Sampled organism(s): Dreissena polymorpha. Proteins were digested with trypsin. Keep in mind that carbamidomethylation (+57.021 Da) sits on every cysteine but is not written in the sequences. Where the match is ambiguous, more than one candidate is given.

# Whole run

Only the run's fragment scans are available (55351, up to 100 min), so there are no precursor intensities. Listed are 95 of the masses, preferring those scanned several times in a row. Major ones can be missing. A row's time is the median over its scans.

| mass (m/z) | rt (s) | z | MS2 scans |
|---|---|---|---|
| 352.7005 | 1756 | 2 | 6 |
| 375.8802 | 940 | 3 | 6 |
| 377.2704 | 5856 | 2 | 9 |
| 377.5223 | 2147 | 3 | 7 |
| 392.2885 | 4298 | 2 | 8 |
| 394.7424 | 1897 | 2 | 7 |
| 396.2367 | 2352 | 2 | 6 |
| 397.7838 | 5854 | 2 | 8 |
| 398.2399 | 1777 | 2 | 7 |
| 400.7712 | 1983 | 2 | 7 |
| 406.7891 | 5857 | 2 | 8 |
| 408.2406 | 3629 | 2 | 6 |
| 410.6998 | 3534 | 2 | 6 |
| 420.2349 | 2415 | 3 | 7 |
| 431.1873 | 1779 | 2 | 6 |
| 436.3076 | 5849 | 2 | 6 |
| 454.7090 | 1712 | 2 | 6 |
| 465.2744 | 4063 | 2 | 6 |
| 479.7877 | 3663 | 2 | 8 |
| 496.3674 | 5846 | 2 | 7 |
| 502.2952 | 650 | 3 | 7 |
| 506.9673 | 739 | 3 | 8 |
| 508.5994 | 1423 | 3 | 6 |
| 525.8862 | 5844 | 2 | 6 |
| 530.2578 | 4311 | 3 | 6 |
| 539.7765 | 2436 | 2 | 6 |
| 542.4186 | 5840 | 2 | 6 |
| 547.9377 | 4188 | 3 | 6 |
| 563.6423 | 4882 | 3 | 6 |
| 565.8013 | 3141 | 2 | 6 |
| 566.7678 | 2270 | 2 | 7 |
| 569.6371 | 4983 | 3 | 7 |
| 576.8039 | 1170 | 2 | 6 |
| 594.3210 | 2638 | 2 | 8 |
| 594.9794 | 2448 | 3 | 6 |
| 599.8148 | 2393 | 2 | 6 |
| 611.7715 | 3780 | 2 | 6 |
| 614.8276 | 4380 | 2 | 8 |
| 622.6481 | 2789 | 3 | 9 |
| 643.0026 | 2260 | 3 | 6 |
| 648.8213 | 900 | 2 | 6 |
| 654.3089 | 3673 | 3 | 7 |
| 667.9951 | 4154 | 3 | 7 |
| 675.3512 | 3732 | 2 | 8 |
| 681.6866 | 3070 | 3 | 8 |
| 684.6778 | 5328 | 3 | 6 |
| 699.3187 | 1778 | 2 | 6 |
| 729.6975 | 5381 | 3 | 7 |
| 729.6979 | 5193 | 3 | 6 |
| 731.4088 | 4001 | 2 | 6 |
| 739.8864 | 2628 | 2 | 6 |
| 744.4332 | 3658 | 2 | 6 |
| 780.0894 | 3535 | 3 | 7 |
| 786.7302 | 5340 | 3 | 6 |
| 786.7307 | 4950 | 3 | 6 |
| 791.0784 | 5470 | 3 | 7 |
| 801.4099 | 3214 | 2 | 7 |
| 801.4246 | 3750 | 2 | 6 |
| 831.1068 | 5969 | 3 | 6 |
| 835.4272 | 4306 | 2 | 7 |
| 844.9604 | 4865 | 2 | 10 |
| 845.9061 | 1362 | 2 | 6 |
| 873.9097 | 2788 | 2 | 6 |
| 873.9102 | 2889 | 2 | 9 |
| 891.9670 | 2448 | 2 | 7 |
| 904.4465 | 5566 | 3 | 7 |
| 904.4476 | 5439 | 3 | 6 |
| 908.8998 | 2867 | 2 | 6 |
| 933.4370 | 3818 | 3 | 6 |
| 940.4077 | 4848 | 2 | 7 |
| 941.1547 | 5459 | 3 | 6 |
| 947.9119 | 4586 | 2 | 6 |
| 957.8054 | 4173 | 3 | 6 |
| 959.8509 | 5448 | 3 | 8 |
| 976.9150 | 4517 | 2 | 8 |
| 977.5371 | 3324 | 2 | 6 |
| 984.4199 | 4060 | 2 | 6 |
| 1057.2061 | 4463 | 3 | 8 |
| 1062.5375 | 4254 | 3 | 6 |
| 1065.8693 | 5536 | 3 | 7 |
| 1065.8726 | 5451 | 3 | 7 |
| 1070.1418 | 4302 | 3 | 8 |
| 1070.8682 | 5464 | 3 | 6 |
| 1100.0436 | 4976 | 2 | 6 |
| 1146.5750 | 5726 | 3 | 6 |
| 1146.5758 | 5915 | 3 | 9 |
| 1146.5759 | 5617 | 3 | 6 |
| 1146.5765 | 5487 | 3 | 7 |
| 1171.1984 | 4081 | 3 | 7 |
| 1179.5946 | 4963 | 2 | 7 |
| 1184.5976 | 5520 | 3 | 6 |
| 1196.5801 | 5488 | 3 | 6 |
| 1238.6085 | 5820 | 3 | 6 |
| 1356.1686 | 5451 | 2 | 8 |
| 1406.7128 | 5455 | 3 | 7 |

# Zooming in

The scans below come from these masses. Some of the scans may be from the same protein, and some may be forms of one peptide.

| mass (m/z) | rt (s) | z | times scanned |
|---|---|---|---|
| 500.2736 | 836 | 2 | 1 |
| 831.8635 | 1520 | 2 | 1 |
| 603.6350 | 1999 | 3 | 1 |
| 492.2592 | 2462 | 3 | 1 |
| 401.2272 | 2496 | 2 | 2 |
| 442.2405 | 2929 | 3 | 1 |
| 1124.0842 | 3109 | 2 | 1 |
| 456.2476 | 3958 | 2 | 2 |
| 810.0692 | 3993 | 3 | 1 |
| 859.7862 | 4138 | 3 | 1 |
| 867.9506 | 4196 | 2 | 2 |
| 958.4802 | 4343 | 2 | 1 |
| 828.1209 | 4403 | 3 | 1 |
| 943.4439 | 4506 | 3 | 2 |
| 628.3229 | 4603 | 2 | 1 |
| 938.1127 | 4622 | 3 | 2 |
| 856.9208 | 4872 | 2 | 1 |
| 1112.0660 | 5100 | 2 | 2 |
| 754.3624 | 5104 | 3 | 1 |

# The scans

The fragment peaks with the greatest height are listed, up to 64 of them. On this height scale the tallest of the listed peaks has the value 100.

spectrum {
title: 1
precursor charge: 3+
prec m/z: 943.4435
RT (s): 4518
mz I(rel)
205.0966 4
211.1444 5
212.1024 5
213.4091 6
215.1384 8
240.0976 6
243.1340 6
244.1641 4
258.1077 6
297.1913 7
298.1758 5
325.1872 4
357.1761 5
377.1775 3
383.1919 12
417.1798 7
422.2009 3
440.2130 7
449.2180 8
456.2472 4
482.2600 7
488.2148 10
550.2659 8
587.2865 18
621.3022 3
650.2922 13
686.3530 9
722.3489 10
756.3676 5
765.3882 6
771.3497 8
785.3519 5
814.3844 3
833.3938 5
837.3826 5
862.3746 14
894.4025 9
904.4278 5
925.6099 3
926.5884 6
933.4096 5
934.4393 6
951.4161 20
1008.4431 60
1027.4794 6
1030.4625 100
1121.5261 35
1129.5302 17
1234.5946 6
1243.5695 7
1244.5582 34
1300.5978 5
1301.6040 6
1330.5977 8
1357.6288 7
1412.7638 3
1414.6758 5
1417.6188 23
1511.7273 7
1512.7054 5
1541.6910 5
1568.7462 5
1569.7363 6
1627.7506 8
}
Best hit: AVMDAVVM[Oxidation]ATENGSTTIIGGGDTATCAAK - confident, 99%
Protein: Phosphoglycerate kinase (DPMN_103136, A0A9D4H9A4)
Fragment ions: 417.1798 = b4, 449.2180 = y4, 488.2148 = b5, 550.2659 = y5, 587.2865 = b6, 621.3022 = y6, 686.3530 = b7, 722.3489 = y7, 833.3938 = b8, 837.3826 = y8, 894.4025 = y9, 904.4278 = b9, 933.4096 = y10-H2O, 951.4161 = y10, 1008.4431 = y11, 1121.5261 = y12, 1234.5946 = y13
Probable second peptide in the scan: GFIGPGIDVPAPDMGTGER, 2+, precursor 943.46. Ions: 205.0966 = b2, 650.2922 = y6, 862.3746 = y8, 1030.4625 = y10, 1129.5302 = y11, 1244.5582 = y12, 1568.7462 = y16

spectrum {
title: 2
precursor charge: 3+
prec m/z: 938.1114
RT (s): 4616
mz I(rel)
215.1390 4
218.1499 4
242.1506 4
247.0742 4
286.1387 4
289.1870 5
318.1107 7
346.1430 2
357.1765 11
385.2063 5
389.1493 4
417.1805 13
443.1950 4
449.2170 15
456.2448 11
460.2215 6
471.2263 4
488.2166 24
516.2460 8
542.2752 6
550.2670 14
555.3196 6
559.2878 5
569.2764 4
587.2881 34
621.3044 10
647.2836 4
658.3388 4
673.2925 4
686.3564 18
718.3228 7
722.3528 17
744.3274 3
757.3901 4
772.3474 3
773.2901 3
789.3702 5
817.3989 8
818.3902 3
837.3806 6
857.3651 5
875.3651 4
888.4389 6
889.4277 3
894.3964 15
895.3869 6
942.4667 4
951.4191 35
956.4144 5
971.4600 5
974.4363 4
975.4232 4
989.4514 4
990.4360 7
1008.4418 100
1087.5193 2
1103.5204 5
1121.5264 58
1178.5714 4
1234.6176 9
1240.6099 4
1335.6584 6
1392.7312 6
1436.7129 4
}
Relative to scan 1, the neutral mass is about 16.00 Da lighter. Recurring here: scan 1's y6, y7, y8, y9, y10, y11, y12 and y13. Moved by the same mass: scan 1's b8 to 817.3989, b9 to 888.4389.
Best hit: AVMDAVVMATENGSTTIIGGGDTATCAAK - confident, 99%
Protein: Phosphoglycerate kinase (DPMN_103136, A0A9D4H9A4)
Fragment ions: 215.1390 = internal-TI, 218.1499 = y2, 247.0742 = internal-MD, 286.1387 = internal-DAV, 289.1870 = y3, 318.1107 = internal-MDA, 346.1430 = internal-VMD, 385.2063 = internal-DAVV, 417.1805 = b4, 449.2170 = y4, 460.2215 = a5, 488.2166 = b5, 550.2670 = y5, 559.2878 = a6, 569.2764 = b6-H2O, 587.2881 = b6, 621.3044 = y6, 686.3564 = b7, 722.3528 = y7, 817.3989 = b8, 837.3806 = y8, 888.4389 = b9, 894.3964 = y9, 951.4191 = y10, 971.4600 = b10-H2O, 989.4514 = y21-H2O++, 990.4360 = y11-H2O, 1008.4418 = y11, 1103.5204 = y12-H2O, 1121.5264 = y12, 1234.6176 = y13, 1335.6584 = y14, 1436.7129 = y15

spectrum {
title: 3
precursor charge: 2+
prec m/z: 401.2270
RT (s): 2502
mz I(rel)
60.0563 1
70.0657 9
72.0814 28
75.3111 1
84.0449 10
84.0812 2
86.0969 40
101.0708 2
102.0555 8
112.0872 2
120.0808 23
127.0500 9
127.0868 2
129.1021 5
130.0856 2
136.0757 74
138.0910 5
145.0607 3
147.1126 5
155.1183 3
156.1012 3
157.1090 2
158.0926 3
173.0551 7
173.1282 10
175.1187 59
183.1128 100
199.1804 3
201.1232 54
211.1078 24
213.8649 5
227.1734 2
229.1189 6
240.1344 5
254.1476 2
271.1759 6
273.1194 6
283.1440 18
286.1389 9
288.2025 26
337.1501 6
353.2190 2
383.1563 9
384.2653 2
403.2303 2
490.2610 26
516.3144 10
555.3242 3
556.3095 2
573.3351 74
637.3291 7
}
Best hit: EVGDLIR - tentative, 60%
Fragment ions: 72.0814 = imm V, 84.0449 = imm E-H2O, 86.0969 = imm L/I, 102.0555 = a1, 112.0872 = imm R-NH3, 145.0607 = internal-GD-CO, 157.1090 = y1-H2O, 158.0926 = y1-NH3, 173.0551 = internal-GD, 175.1187 = y1, 199.1804 = internal-LI-CO, 201.1232 = a2, 211.1078 = b2-H2O, 227.1734 = internal-LI, 229.1189 = b2, 271.1759 = y2-NH3, 286.1389 = b3, 288.2025 = y2, 383.1563 = b4-H2O, 516.3144 = y4, 555.3242 = y5-H2O, 556.3095 = y5-NH3, 573.3351 = y5

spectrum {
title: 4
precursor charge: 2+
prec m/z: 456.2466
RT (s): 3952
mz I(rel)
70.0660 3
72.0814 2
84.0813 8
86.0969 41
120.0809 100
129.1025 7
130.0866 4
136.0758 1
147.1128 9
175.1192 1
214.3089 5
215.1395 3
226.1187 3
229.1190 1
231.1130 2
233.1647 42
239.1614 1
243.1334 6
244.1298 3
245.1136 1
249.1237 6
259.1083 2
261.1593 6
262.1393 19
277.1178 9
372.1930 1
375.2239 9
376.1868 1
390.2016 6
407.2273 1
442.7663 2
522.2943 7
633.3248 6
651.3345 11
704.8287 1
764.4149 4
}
Best hit: FLEFIDK - confident, 99%
Protein: 1-phosphatidylinositol-5-phosphate 4-kinase (DPMN_061127, A0A9D4HI43)
Fragment ions: 84.0813 = imm K-NH3, 86.0969 = imm L/I, 120.0809 = imm F, 129.1025 = y1-H2O, 130.0866 = y1-NH3, 147.1128 = y1, 215.1395 = internal-LE-CO, 229.1190 = internal-ID, 233.1647 = a2, 243.1334 = internal-LE, 244.1298 = y2-H2O, 245.1136 = y2-NH3, 249.1237 = internal-EF-CO, 259.1083 = internal-EF-H2O, 261.1593 = b2, 262.1393 = y2, 277.1178 = internal-EF, 372.1930 = b3-H2O, 375.2239 = y3, 376.1868 = internal-FID, 390.2016 = b3, 522.2943 = y4, 633.3248 = y5-H2O, 651.3345 = y5, 764.4149 = y6

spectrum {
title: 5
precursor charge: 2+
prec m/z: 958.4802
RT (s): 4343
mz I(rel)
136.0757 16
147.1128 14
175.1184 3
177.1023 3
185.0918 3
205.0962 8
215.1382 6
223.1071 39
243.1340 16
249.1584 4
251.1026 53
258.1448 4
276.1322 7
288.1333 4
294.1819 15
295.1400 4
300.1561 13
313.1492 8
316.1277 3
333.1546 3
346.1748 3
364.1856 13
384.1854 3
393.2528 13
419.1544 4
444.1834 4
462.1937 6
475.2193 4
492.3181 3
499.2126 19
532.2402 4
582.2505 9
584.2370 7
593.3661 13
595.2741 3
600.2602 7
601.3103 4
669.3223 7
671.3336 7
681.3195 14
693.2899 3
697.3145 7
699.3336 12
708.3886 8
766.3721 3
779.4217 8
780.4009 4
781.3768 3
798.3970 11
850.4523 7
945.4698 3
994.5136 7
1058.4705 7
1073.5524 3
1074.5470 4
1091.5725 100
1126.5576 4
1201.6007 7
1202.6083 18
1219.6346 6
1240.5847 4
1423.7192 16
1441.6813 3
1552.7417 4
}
Best hit: SYIEGFQPSQADTVVFK - confident, 99%
Protein: Elongation factor 1-beta (DPMN_048527, A0A9D4DBS4)
Fragment ions: 136.0757 = imm Y, 147.1128 = y1, 177.1023 = internal-GF-CO, 185.0918 = internal-PS, 205.0962 = internal-GF, 215.1382 = internal-IE-CO, 223.1071 = a2, 243.1340 = internal-IE, 251.1026 = b2, 276.1322 = internal-FQ, 294.1819 = y2, 295.1400 = internal-QPS-H2O, 300.1561 = internal-IEG, 313.1492 = internal-QPS, 333.1546 = internal-GFQ, 346.1748 = b3-H2O, 364.1856 = b3, 384.1854 = internal-PSQA, 393.2528 = y3, 475.2193 = b4-H2O, 492.3181 = y4, 499.2126 = internal-PSQAD, 532.2402 = b5-H2O, 593.3661 = y5, 600.2602 = internal-PSQADT, 601.3103 = y11-H2O++, 669.3223 = a6, 697.3145 = b6, 708.3886 = y6, 779.4217 = y7, 994.5136 = y9, 1073.5524 = y10-H2O, 1074.5470 = y10-NH3, 1091.5725 = y10, 1201.6007 = y11-H2O, 1202.6083 = y11-NH3, 1219.6346 = y11, 1423.7192 = y13, 1552.7417 = y14

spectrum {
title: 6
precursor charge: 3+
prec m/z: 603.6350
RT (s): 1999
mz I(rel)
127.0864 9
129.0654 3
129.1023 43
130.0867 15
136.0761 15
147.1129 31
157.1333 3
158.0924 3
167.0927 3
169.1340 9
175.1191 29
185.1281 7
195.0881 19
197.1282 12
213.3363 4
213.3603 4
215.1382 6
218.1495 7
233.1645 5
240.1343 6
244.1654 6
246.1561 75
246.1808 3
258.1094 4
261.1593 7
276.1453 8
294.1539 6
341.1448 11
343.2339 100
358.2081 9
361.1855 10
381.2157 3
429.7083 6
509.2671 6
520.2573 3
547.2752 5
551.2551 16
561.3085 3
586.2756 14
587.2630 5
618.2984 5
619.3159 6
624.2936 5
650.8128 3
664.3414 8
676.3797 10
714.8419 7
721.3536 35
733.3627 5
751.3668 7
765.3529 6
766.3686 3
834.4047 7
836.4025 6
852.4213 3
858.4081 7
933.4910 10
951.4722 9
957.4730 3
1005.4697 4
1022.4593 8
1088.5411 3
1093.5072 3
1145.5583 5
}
Best hit: HGVGAEISTVHPDQYAK - confident, 99%
Protein: 1-phosphatidylinositol-5-phosphate 4-kinase (DPMN_061127, A0A9D4HI43)
Fragment ions: 129.1023 = y1-H2O, 130.0867 = y1-NH3, 136.0761 = imm Y, 147.1129 = y1, 167.0927 = a2, 195.0881 = b2, 218.1495 = y2, 258.1094 = internal-GAE, 276.1453 = b3-H2O, 294.1539 = b3, 341.1448 = internal-PDQ, 361.1855 = y6++, 381.2157 = y3, 429.7083 = y7++, 509.2671 = y4, 551.2551 = b6, 624.2936 = y5, 650.8128 = b13++, 664.3414 = b7, 714.8419 = b14++, 721.3536 = y6, 733.3627 = b8-H2O, 751.3668 = b8, 834.4047 = b9-H2O, 852.4213 = b9, 858.4081 = y7, 933.4910 = b10-H2O, 951.4722 = b10, 957.4730 = y8, 1088.5411 = b11, 1145.5583 = y10

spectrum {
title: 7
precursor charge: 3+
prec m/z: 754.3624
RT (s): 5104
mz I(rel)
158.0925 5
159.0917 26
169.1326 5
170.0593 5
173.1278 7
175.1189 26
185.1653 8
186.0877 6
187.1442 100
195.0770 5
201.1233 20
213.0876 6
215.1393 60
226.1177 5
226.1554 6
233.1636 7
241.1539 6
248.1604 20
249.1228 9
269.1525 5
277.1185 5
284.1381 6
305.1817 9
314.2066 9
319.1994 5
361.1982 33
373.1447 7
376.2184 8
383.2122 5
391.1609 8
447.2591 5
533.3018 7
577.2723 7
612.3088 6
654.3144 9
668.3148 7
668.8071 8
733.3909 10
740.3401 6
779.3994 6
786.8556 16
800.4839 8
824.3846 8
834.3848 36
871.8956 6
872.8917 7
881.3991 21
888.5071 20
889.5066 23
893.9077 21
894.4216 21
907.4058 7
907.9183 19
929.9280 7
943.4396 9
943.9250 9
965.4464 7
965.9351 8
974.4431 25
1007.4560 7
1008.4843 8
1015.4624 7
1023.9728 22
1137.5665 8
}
Best hit: TIVWNGPPGVFEFANFAAGTK plus a calcium ion in place of two protons (+37.947 Da), site not determined - tentative, 40%
Protein: Phosphoglycerate kinase (DPMN_103136, A0A9D4H9A4), if the peptide is right
Fragment ions: 158.0925 = internal-AN-CO, 159.0917 = imm W, 186.0877 = internal-AN, 187.1442 = a2, 215.1393 = b2, 248.1604 = y2, 305.1817 = y3, 314.2066 = b3, 376.2184 = y4, 447.2591 = y5, 779.3994 = y8, 786.8556 = y15-H2O++, 824.3846 = y16++, 872.8917 = y17-NH3++, 881.3991 = y17++, 965.9351 = y18-NH3++, 974.4431 = y18++, 1015.4624 = y19-NH3++, 1023.9728 = y19++

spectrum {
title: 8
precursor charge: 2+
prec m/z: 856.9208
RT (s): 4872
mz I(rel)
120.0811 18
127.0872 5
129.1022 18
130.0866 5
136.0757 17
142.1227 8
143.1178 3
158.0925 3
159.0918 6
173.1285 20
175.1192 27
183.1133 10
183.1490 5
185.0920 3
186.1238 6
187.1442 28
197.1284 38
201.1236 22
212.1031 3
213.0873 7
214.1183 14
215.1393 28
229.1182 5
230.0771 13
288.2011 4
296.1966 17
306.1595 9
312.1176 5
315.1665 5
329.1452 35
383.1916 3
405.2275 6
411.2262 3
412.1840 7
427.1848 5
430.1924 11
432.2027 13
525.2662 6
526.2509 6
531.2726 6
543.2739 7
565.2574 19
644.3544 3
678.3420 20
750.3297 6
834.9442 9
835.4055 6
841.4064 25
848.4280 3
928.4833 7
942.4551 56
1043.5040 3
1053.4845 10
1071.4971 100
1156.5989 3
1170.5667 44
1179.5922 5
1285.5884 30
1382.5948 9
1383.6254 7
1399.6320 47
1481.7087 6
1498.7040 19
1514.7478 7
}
Best hit: ITVNDVETYLCVMR - confident, 99%
Protein: 1-phosphatidylinositol-5-phosphate 4-kinase (DPMN_061127, A0A9D4HI43)
Fragment ions: 136.0757 = imm Y, 158.0925 = y1-NH3, 173.1285 = internal-TV-CO, 175.1192 = y1, 183.1133 = internal-TV-H2O, 186.1238 = internal-VN-CO, 187.1442 = a2, 197.1284 = b2-H2O, 201.1236 = internal-TV, 214.1183 = internal-VN, 215.1393 = b2, 229.1182 = internal-VE, 230.0771 = internal-ND, 296.1966 = b3-H2O, 306.1595 = y2, 315.1665 = internal-TVN, 329.1452 = internal-VND, 405.2275 = y3, 411.2262 = b4-NH3, 430.1924 = internal-TVND, 525.2662 = b5-H2O, 526.2509 = b5-NH3, 543.2739 = b5, 565.2574 = y4, 678.3420 = y5, 841.4064 = y6, 942.4551 = y7, 1053.4845 = y8-H2O, 1071.4971 = y8, 1170.5667 = y9, 1285.5884 = y10, 1399.6320 = y11, 1498.7040 = y12

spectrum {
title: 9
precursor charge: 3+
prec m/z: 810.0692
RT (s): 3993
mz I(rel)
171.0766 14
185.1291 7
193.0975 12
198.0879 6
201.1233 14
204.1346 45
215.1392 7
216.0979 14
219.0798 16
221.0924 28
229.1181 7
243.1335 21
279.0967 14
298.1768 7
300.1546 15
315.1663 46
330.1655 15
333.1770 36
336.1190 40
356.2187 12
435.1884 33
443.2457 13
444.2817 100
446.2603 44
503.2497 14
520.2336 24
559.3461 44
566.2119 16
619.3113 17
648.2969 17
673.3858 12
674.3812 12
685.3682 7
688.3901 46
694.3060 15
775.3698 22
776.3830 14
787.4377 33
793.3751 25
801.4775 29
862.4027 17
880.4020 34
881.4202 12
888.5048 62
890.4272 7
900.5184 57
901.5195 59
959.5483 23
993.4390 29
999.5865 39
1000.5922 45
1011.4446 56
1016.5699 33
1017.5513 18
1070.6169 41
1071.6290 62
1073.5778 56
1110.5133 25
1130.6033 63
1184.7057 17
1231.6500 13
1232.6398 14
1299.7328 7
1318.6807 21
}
Best hit: YGTEDKVSMVSTGGGASLELLEGK - confident, 99%
Protein: Phosphoglycerate kinase (DPMN_103136, A0A9D4H9A4)
Fragment ions: 193.0975 = a2, 198.0879 = internal-TGG-H2O, 201.1233 = internal-SL, 204.1346 = y2, 215.1392 = internal-LE-CO, 216.0979 = internal-TGG, 219.0798 = internal-SM, 221.0924 = b2, 243.1335 = internal-LE, 300.1546 = internal-LEG, 315.1663 = y3-H2O, 330.1655 = internal-SLE, 333.1770 = y3, 356.2187 = internal-LEL, 446.2603 = y4, 559.3461 = y5, 566.2119 = b5, 688.3901 = y6, 694.3060 = b6, 775.3698 = b7-H2O, 793.3751 = b7, 801.4775 = y7, 862.4027 = b8-H2O, 880.4020 = b8, 888.5048 = y8, 959.5483 = y9, 993.4390 = b9-H2O, 1011.4446 = b9, 1016.5699 = y10, 1073.5778 = y11, 1110.5133 = b10, 1130.6033 = y12, 1231.6500 = y13, 1318.6807 = y14

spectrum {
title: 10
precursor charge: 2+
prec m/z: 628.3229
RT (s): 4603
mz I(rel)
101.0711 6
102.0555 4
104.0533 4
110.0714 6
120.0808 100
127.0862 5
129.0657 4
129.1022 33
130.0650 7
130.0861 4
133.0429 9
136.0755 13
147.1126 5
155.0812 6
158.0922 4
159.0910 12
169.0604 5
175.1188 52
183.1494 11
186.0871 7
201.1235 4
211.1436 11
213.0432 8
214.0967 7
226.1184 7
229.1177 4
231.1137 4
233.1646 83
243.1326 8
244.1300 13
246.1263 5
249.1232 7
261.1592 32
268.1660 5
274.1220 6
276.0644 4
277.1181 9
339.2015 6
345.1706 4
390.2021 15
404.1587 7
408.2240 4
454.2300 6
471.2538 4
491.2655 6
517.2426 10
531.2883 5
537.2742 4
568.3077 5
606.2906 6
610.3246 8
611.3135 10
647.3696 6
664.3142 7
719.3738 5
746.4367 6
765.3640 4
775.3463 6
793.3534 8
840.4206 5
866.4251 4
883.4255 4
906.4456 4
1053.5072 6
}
Against scan 4, the neutral mass is about 344.15 Da heavier. Recurring here: that scan's b2 and b3. Shifted by that mass: scan 4's y1 to 491.2655 (y4 here), y2 to 606.2906 (y5 here), y3 to 719.3738 (y6 here).
Best hit: FLEFIDKCIA - confident, 99%
Protein: 1-phosphatidylinositol-5-phosphate 4-kinase (DPMN_061127, A0A9D4HI43)
Fragment ions: 102.0555 = imm E, 120.0808 = imm F, 133.0429 = imm C(cam), 233.1646 = a2, 261.1592 = b2, 390.2021 = b3, 404.1587 = internal-DKC, 491.2655 = y4, 517.2426 = internal-IDKC, 537.2742 = b4, 606.2906 = y5, 719.3738 = y6, 1053.5072 = b8

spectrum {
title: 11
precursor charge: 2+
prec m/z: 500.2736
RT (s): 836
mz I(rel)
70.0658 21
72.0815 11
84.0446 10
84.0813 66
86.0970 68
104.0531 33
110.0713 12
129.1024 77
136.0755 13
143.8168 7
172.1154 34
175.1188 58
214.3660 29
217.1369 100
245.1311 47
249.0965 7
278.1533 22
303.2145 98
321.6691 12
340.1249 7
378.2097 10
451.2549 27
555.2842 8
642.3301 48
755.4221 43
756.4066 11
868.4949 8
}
Best hit: MLLSHDKR - confident, 99%
Protein: 1-phosphatidylinositol-5-phosphate 4-kinase (DPMN_061127, A0A9D4HI43)
Fragment ions: 84.0813 = imm K-NH3, 86.0970 = imm L/I, 104.0531 = imm M, 110.0713 = imm H, 175.1188 = y1, 217.1369 = a2, 245.1311 = b2, 278.1533 = y4++, 303.2145 = y2, 321.6691 = y5++, 340.1249 = internal-SHD, 378.2097 = y6++, 642.3301 = y5, 755.4221 = y6, 868.4949 = y7

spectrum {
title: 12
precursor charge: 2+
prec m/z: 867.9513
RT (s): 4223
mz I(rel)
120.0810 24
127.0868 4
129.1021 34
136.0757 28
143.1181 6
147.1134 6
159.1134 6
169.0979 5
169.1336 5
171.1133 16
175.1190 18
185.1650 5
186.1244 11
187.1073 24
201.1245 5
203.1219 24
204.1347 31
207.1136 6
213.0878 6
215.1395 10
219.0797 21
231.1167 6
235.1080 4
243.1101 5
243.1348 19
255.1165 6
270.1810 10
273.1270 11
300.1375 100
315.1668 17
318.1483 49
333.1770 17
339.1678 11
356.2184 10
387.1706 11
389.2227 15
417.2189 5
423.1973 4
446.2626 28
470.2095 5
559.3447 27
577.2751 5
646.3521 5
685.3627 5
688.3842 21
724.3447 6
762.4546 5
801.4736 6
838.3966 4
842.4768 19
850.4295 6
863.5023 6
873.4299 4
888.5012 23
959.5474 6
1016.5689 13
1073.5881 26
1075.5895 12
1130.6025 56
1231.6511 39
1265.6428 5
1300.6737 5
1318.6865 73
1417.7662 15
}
Relative to scan 9, the neutral mass is about 693.30 Da lighter. Recurring here: that scan's y7, y8, y9, y10, y11, y12, y13 and y14. Moved by the same mass: that scan's b8 to 187.1073 (b2 here), b9 to 318.1483 (b3 here), b10 to 417.2189 (b4 here).
Best hit: VSMVSTGGGASLELLEGK - confident, 99%
Protein: Phosphoglycerate kinase (DPMN_103136, A0A9D4H9A4)
Fragment ions: 129.1021 = y1-H2O, 147.1134 = y1, 159.1134 = a2, 169.0979 = b2-H2O, 186.1244 = y2-H2O, 187.1073 = b2, 201.1245 = internal-SL, 203.1219 = internal-MV-CO, 204.1347 = y2, 215.1395 = internal-LE-CO, 219.0797 = internal-SM, 231.1167 = internal-MV, 243.1101 = internal-GGGA, 243.1348 = internal-LE, 300.1375 = b3-H2O, 315.1668 = y3-H2O, 318.1483 = b3, 333.1770 = y3, 356.2184 = internal-LEL, 389.2227 = a4, 417.2189 = b4, 446.2626 = y4, 559.3447 = y5, 688.3842 = y6, 801.4736 = y7, 888.5012 = y8, 959.5474 = y9, 1016.5689 = y10, 1073.5881 = y11, 1130.6025 = y12, 1231.6511 = y13, 1300.6737 = y14-H2O, 1318.6865 = y14, 1417.7662 = y15

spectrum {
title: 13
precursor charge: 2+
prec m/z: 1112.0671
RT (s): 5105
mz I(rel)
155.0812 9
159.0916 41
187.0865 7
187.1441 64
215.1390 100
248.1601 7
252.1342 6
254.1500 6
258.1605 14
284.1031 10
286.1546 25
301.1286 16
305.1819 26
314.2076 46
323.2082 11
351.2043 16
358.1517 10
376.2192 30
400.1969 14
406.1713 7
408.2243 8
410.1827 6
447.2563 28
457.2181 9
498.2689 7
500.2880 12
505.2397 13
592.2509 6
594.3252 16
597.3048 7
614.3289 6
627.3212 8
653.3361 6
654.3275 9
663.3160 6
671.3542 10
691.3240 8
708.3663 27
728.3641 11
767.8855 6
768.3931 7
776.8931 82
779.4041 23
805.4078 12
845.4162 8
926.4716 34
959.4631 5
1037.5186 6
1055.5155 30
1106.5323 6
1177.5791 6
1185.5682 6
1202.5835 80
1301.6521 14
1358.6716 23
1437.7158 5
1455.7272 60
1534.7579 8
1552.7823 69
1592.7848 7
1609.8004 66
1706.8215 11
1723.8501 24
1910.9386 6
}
Best hit: TIVWNGPPGVFEFANFAAGTK - confident, 99%
Protein: Phosphoglycerate kinase (DPMN_103136, A0A9D4H9A4)
Fragment ions: 155.0812 = internal-GP, 159.0916 = imm W, 187.1441 = a2, 215.1390 = b2, 248.1601 = y2, 252.1342 = internal-GPP, 254.1500 = internal-PGV, 258.1605 = internal-VW-CO, 286.1546 = internal-VW, 301.1286 = internal-WN, 305.1819 = y3, 314.2076 = b3, 351.2043 = internal-PPGV, 358.1517 = internal-WNG, 376.2192 = y4, 400.1969 = internal-VWN, 447.2563 = y5, 457.2181 = internal-VWNG, 498.2689 = internal-PPGVF, 500.2880 = b4, 594.3252 = y6, 597.3048 = b5-NH3, 614.3289 = b5, 653.3361 = b6-H2O, 654.3275 = b6-NH3, 671.3542 = b6, 708.3663 = y7, 728.3641 = y14++, 767.8855 = y15-H2O++, 768.3931 = y15-H2O++ M+1, 776.8931 = y15++, 779.4041 = y8, 805.4078 = y16++, 926.4716 = y9, 1055.5155 = y10, 1185.5682 = y11-NH3, 1202.5835 = y11, 1301.6521 = y12, 1358.6716 = y13, 1437.7158 = y14-H2O, 1455.7272 = y14, 1534.7579 = y15-H2O, 1552.7823 = y15, 1592.7848 = y16-NH3, 1609.8004 = y16, 1706.8215 = y17-NH3, 1723.8501 = y17

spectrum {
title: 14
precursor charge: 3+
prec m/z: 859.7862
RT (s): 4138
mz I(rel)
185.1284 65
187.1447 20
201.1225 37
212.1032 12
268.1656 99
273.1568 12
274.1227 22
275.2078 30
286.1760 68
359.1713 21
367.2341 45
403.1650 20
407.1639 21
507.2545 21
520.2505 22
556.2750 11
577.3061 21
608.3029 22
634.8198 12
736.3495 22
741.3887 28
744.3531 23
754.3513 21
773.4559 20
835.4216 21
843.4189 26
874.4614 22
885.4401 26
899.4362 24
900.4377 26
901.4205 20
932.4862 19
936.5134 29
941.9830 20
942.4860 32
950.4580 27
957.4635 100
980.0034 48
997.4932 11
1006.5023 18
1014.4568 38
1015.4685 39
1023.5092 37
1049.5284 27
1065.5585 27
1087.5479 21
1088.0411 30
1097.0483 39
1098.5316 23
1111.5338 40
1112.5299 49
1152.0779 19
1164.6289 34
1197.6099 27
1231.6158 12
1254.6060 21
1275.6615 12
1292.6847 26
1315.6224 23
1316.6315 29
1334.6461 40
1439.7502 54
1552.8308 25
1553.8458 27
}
Best hit: AITVFSPDGHLFQVEYAQEAVKK - confident, 99%
Protein: Proteasome subunit alpha type (DPMN_070505, A0A9D3Z5F4)
Fragment ions: 185.1284 = b2, 268.1656 = b3-H2O, 275.2078 = y2, 286.1760 = b3, 367.2341 = b4-H2O, 407.1639 = internal-PDGH, 520.2505 = internal-PDGHL, 773.4559 = y7, 936.5134 = y8, 980.0034 = y17++, 1023.5092 = y18++, 1065.5585 = y9, 1088.0411 = y19-H2O++, 1097.0483 = y19++, 1152.0779 = b21++, 1164.6289 = y10, 1275.6615 = y11-NH3, 1292.6847 = y11, 1439.7502 = y12, 1552.8308 = y13, 1553.8458 = y13 M+1

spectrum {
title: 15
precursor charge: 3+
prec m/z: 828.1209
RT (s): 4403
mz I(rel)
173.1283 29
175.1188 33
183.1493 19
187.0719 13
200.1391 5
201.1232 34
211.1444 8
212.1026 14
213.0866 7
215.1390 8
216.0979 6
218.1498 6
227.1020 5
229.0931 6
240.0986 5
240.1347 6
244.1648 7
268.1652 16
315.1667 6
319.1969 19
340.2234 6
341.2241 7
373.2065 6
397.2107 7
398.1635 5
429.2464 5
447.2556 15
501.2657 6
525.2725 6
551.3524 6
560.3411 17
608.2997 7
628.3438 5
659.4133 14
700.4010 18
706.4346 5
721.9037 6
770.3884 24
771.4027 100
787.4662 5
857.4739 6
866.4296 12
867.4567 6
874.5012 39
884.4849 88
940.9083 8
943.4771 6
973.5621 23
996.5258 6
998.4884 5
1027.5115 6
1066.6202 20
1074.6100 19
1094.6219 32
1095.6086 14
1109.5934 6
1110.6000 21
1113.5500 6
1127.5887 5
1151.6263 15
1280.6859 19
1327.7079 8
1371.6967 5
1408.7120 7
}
Best hit: VAIRTDDIPIGEQTVSQVIQTAK - confident, 99%
Protein: Coatomer subunit zeta (DPMN_074286, A0A9D4BDX8)
Fragment ions: 183.1493 = internal-IP-CO, 187.0719 = internal-GE, 200.1391 = y2-H2O, 201.1232 = y2-NH3, 211.1444 = internal-IP, 216.0979 = internal-SQ, 218.1498 = y2, 268.1652 = internal-PIG, 315.1667 = internal-VSQ, 319.1969 = y3, 397.2107 = internal-PIGE, 429.2464 = y4-H2O, 447.2556 = y4, 560.3411 = y5, 659.4133 = y6, 771.4027 = b7, 787.4662 = y7, 857.4739 = y8-NH3, 867.4567 = b8-NH3, 874.5012 = y8, 884.4849 = b8, 973.5621 = y9, 1066.6202 = a10, 1074.6100 = y10, 1094.6219 = b10, 1280.6859 = b12, 1371.6967 = y13-NH3

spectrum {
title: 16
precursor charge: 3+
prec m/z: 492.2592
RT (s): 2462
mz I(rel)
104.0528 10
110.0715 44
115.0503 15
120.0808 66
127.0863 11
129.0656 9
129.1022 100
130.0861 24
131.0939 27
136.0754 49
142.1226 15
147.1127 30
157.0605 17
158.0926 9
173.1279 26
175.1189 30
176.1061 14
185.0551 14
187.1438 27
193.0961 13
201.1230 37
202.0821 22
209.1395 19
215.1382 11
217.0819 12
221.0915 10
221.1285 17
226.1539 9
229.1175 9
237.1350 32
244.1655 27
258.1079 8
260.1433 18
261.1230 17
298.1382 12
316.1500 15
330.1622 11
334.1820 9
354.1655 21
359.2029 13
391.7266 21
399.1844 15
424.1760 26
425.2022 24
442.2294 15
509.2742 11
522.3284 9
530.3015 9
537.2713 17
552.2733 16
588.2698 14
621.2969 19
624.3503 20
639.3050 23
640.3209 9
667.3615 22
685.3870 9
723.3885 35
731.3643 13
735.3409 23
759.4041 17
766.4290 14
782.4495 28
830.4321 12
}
Best hit: HVSLDSIGYMKPK - fairly confident, 90%
Protein: Uncharacterized protein (DPMN_051845, A0A9D4CKJ6)
Fragment ions: 104.0528 = imm M, 110.0715 = imm H, 129.1022 = y1-H2O, 130.0861 = y1-NH3, 136.0754 = imm Y, 147.1127 = y1, 209.1395 = a2, 226.1539 = y2-H2O, 237.1350 = b2, 244.1655 = y2, 298.1382 = internal-SLD-H2O, 316.1500 = internal-SLD, 552.2733 = b5, 621.2969 = b6-H2O, 639.3050 = b6, 723.3885 = y6

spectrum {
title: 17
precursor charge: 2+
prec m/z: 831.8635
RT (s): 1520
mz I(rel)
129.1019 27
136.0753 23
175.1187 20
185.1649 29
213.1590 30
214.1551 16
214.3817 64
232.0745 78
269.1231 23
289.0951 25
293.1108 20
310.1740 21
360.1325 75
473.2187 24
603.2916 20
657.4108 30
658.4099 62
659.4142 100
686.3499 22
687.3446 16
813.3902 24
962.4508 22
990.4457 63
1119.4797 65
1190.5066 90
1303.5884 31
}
Best hit: ACQIAECSGPQDQAK - fairly confident, 90%
Protein: Uncharacterized protein (DPMN_051845, A0A9D4CKJ6)
Fragment ions: 129.1019 = y1-H2O, 232.0745 = b2, 289.0951 = internal-CQ, 360.1325 = b3, 473.2187 = b4, 686.3499 = y6, 990.4457 = y9, 1119.4797 = y10, 1190.5066 = y11, 1303.5884 = y12

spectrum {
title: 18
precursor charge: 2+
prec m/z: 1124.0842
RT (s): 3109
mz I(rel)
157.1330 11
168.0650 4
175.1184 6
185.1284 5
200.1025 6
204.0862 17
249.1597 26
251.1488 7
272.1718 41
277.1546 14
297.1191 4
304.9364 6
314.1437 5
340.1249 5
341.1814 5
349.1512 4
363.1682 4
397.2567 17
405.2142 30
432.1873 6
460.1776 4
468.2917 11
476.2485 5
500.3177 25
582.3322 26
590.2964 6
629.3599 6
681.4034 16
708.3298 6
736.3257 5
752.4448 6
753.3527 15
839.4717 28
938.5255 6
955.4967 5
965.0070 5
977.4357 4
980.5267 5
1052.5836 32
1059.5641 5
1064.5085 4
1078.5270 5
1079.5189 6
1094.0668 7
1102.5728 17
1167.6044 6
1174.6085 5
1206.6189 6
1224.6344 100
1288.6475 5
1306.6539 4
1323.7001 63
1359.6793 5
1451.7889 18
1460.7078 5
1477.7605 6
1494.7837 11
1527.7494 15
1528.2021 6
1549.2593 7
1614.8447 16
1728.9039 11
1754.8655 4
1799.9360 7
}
Best hit: HIALFGMRGPSGRTSLPM[Oxidation]FR - tentative, 45%; or HIALFGM[Oxidation]RGPSGRTSLPMFR - doubtful, 25%
The fragments leave the site open.
Protein: Uncharacterized protein (DPMN_092450, A0A9D4L214), if the peptide is right
Fragment ions (best match): 175.1184 = y1, 251.1488 = b2, 582.3322 = b5, 1167.6044 = b11, 1206.6189 = b12-H2O, 1224.6344 = b12, 1477.7605 = y13

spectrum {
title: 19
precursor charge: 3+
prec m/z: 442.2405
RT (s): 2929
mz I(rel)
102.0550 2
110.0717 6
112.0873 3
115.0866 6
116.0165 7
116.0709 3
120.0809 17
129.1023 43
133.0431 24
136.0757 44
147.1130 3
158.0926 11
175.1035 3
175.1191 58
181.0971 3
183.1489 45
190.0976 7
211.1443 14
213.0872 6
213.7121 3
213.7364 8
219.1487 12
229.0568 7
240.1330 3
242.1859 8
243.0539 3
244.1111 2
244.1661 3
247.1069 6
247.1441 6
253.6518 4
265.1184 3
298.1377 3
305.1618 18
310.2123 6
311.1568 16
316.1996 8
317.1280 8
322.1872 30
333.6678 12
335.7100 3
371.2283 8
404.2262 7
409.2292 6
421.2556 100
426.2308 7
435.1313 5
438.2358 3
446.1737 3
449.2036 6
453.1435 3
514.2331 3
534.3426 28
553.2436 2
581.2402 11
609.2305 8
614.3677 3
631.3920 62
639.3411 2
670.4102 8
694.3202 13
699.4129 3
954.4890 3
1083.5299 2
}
Best hit: IKEYCPIVFR - confident, 98%
Protein: 1-phosphatidylinositol-5-phosphate 4-kinase (DPMN_061127, A0A9D4HI43)
Fragment ions: 102.0550 = imm E, 112.0873 = imm R-NH3, 120.0809 = imm F, 133.0431 = imm C(cam), 136.0757 = imm Y, 158.0926 = y1-NH3, 175.1191 = y1, 183.1489 = internal-PI-CO, 211.1443 = internal-PI, 219.1487 = internal-VF-CO, 242.1859 = b2, 247.1441 = internal-VF, 305.1618 = y2-NH3, 310.2123 = internal-PIV, 316.1996 = y5++, 322.1872 = y2, 371.2283 = b3, 404.2262 = y3-NH3, 421.2556 = y3, 435.1313 = internal-EYC-H2O, 453.1435 = internal-EYC, 534.3426 = y4, 581.2402 = internal-KEYC, 614.3677 = y5-NH3, 631.3920 = y5, 694.3202 = b5, 954.4890 = y7, 1083.5299 = y8

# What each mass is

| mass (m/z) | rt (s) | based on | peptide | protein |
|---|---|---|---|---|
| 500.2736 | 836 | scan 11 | MLLSHDKR | 1-phosphatidylinositol-5-phosphate 4-kinase (A0A9D4HI43) |
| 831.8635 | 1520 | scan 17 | ACQIAECSGPQDQAK | Uncharacterized protein (A0A9D4CKJ6) |
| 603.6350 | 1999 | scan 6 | HGVGAEISTVHPDQYAK | 1-phosphatidylinositol-5-phosphate 4-kinase (A0A9D4HI43) |
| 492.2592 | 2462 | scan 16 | HVSLDSIGYMKPK | Uncharacterized protein (A0A9D4CKJ6) |
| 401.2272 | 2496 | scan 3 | EVGDLIR (uncertain) | - |
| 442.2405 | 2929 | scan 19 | IKEYCPIVFR | 1-phosphatidylinositol-5-phosphate 4-kinase (A0A9D4HI43) |
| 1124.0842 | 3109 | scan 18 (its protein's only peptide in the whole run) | HIALFGMRGPSGRTSLPM[Oxidation]FR (only a guess) | Uncharacterized protein (A0A9D4L214), if the peptide is right (rests on one peptide) |
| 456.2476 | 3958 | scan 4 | FLEFIDK | 1-phosphatidylinositol-5-phosphate 4-kinase (A0A9D4HI43) |
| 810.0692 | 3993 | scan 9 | YGTEDKVSMVSTGGGASLELLEGK | Phosphoglycerate kinase (A0A9D4H9A4) |
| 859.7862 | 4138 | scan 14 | AITVFSPDGHLFQVEYAQEAVKK | Proteasome subunit alpha type (A0A9D3Z5F4) |
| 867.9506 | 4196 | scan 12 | VSMVSTGGGASLELLEGK | Phosphoglycerate kinase (A0A9D4H9A4) |
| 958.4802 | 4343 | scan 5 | SYIEGFQPSQADTVVFK | Elongation factor 1-beta (A0A9D4DBS4) |
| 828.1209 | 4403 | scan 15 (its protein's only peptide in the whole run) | VAIRTDDIPIGEQTVSQVIQTAK | Coatomer subunit zeta (A0A9D4BDX8) (rests on one peptide) |
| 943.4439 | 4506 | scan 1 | AVMDAVVM[Oxidation]ATENGSTTIIGGGDTATCAAK | Phosphoglycerate kinase (A0A9D4H9A4) |
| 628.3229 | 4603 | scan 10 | FLEFIDKCIA | 1-phosphatidylinositol-5-phosphate 4-kinase (A0A9D4HI43) |
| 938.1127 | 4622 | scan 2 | AVMDAVVMATENGSTTIIGGGDTATCAAK | Phosphoglycerate kinase (A0A9D4H9A4) |
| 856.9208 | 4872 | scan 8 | ITVNDVETYLCVMR | 1-phosphatidylinositol-5-phosphate 4-kinase (A0A9D4HI43) |
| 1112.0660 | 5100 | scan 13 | TIVWNGPPGVFEFANFAAGTK | Phosphoglycerate kinase (A0A9D4H9A4) |
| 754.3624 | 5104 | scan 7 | TIVWNGPPGVFEFANFAAGTK with a calcium ion in place of two protons (+37.947 Da); the site is not settled (only a guess) | Phosphoglycerate kinase (A0A9D4H9A4), if the peptide is right |

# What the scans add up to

- Scans 1, 2, 9, 12 and 13: 4 peptides of Phosphoglycerate kinase (DPMN_103136, A0A9D4H9A4). These scans cover residues 331-404 of its 415 residues. Scan 7 may belong here too.
- Scans 4, 6, 8, 10, 11 and 19: 6 peptides of 1-phosphatidylinositol-5-phosphate 4-kinase (DPMN_061127, A0A9D4HI43). These scans cover residues 83-92, 126-133, 176-189, 383-399 and 401-410 of its 410 residues.
- Scans 16 and 17: 2 peptides of Uncharacterized protein (DPMN_051845, A0A9D4CKJ6). These scans cover residues 302-316 and 480-492 of its 500 residues.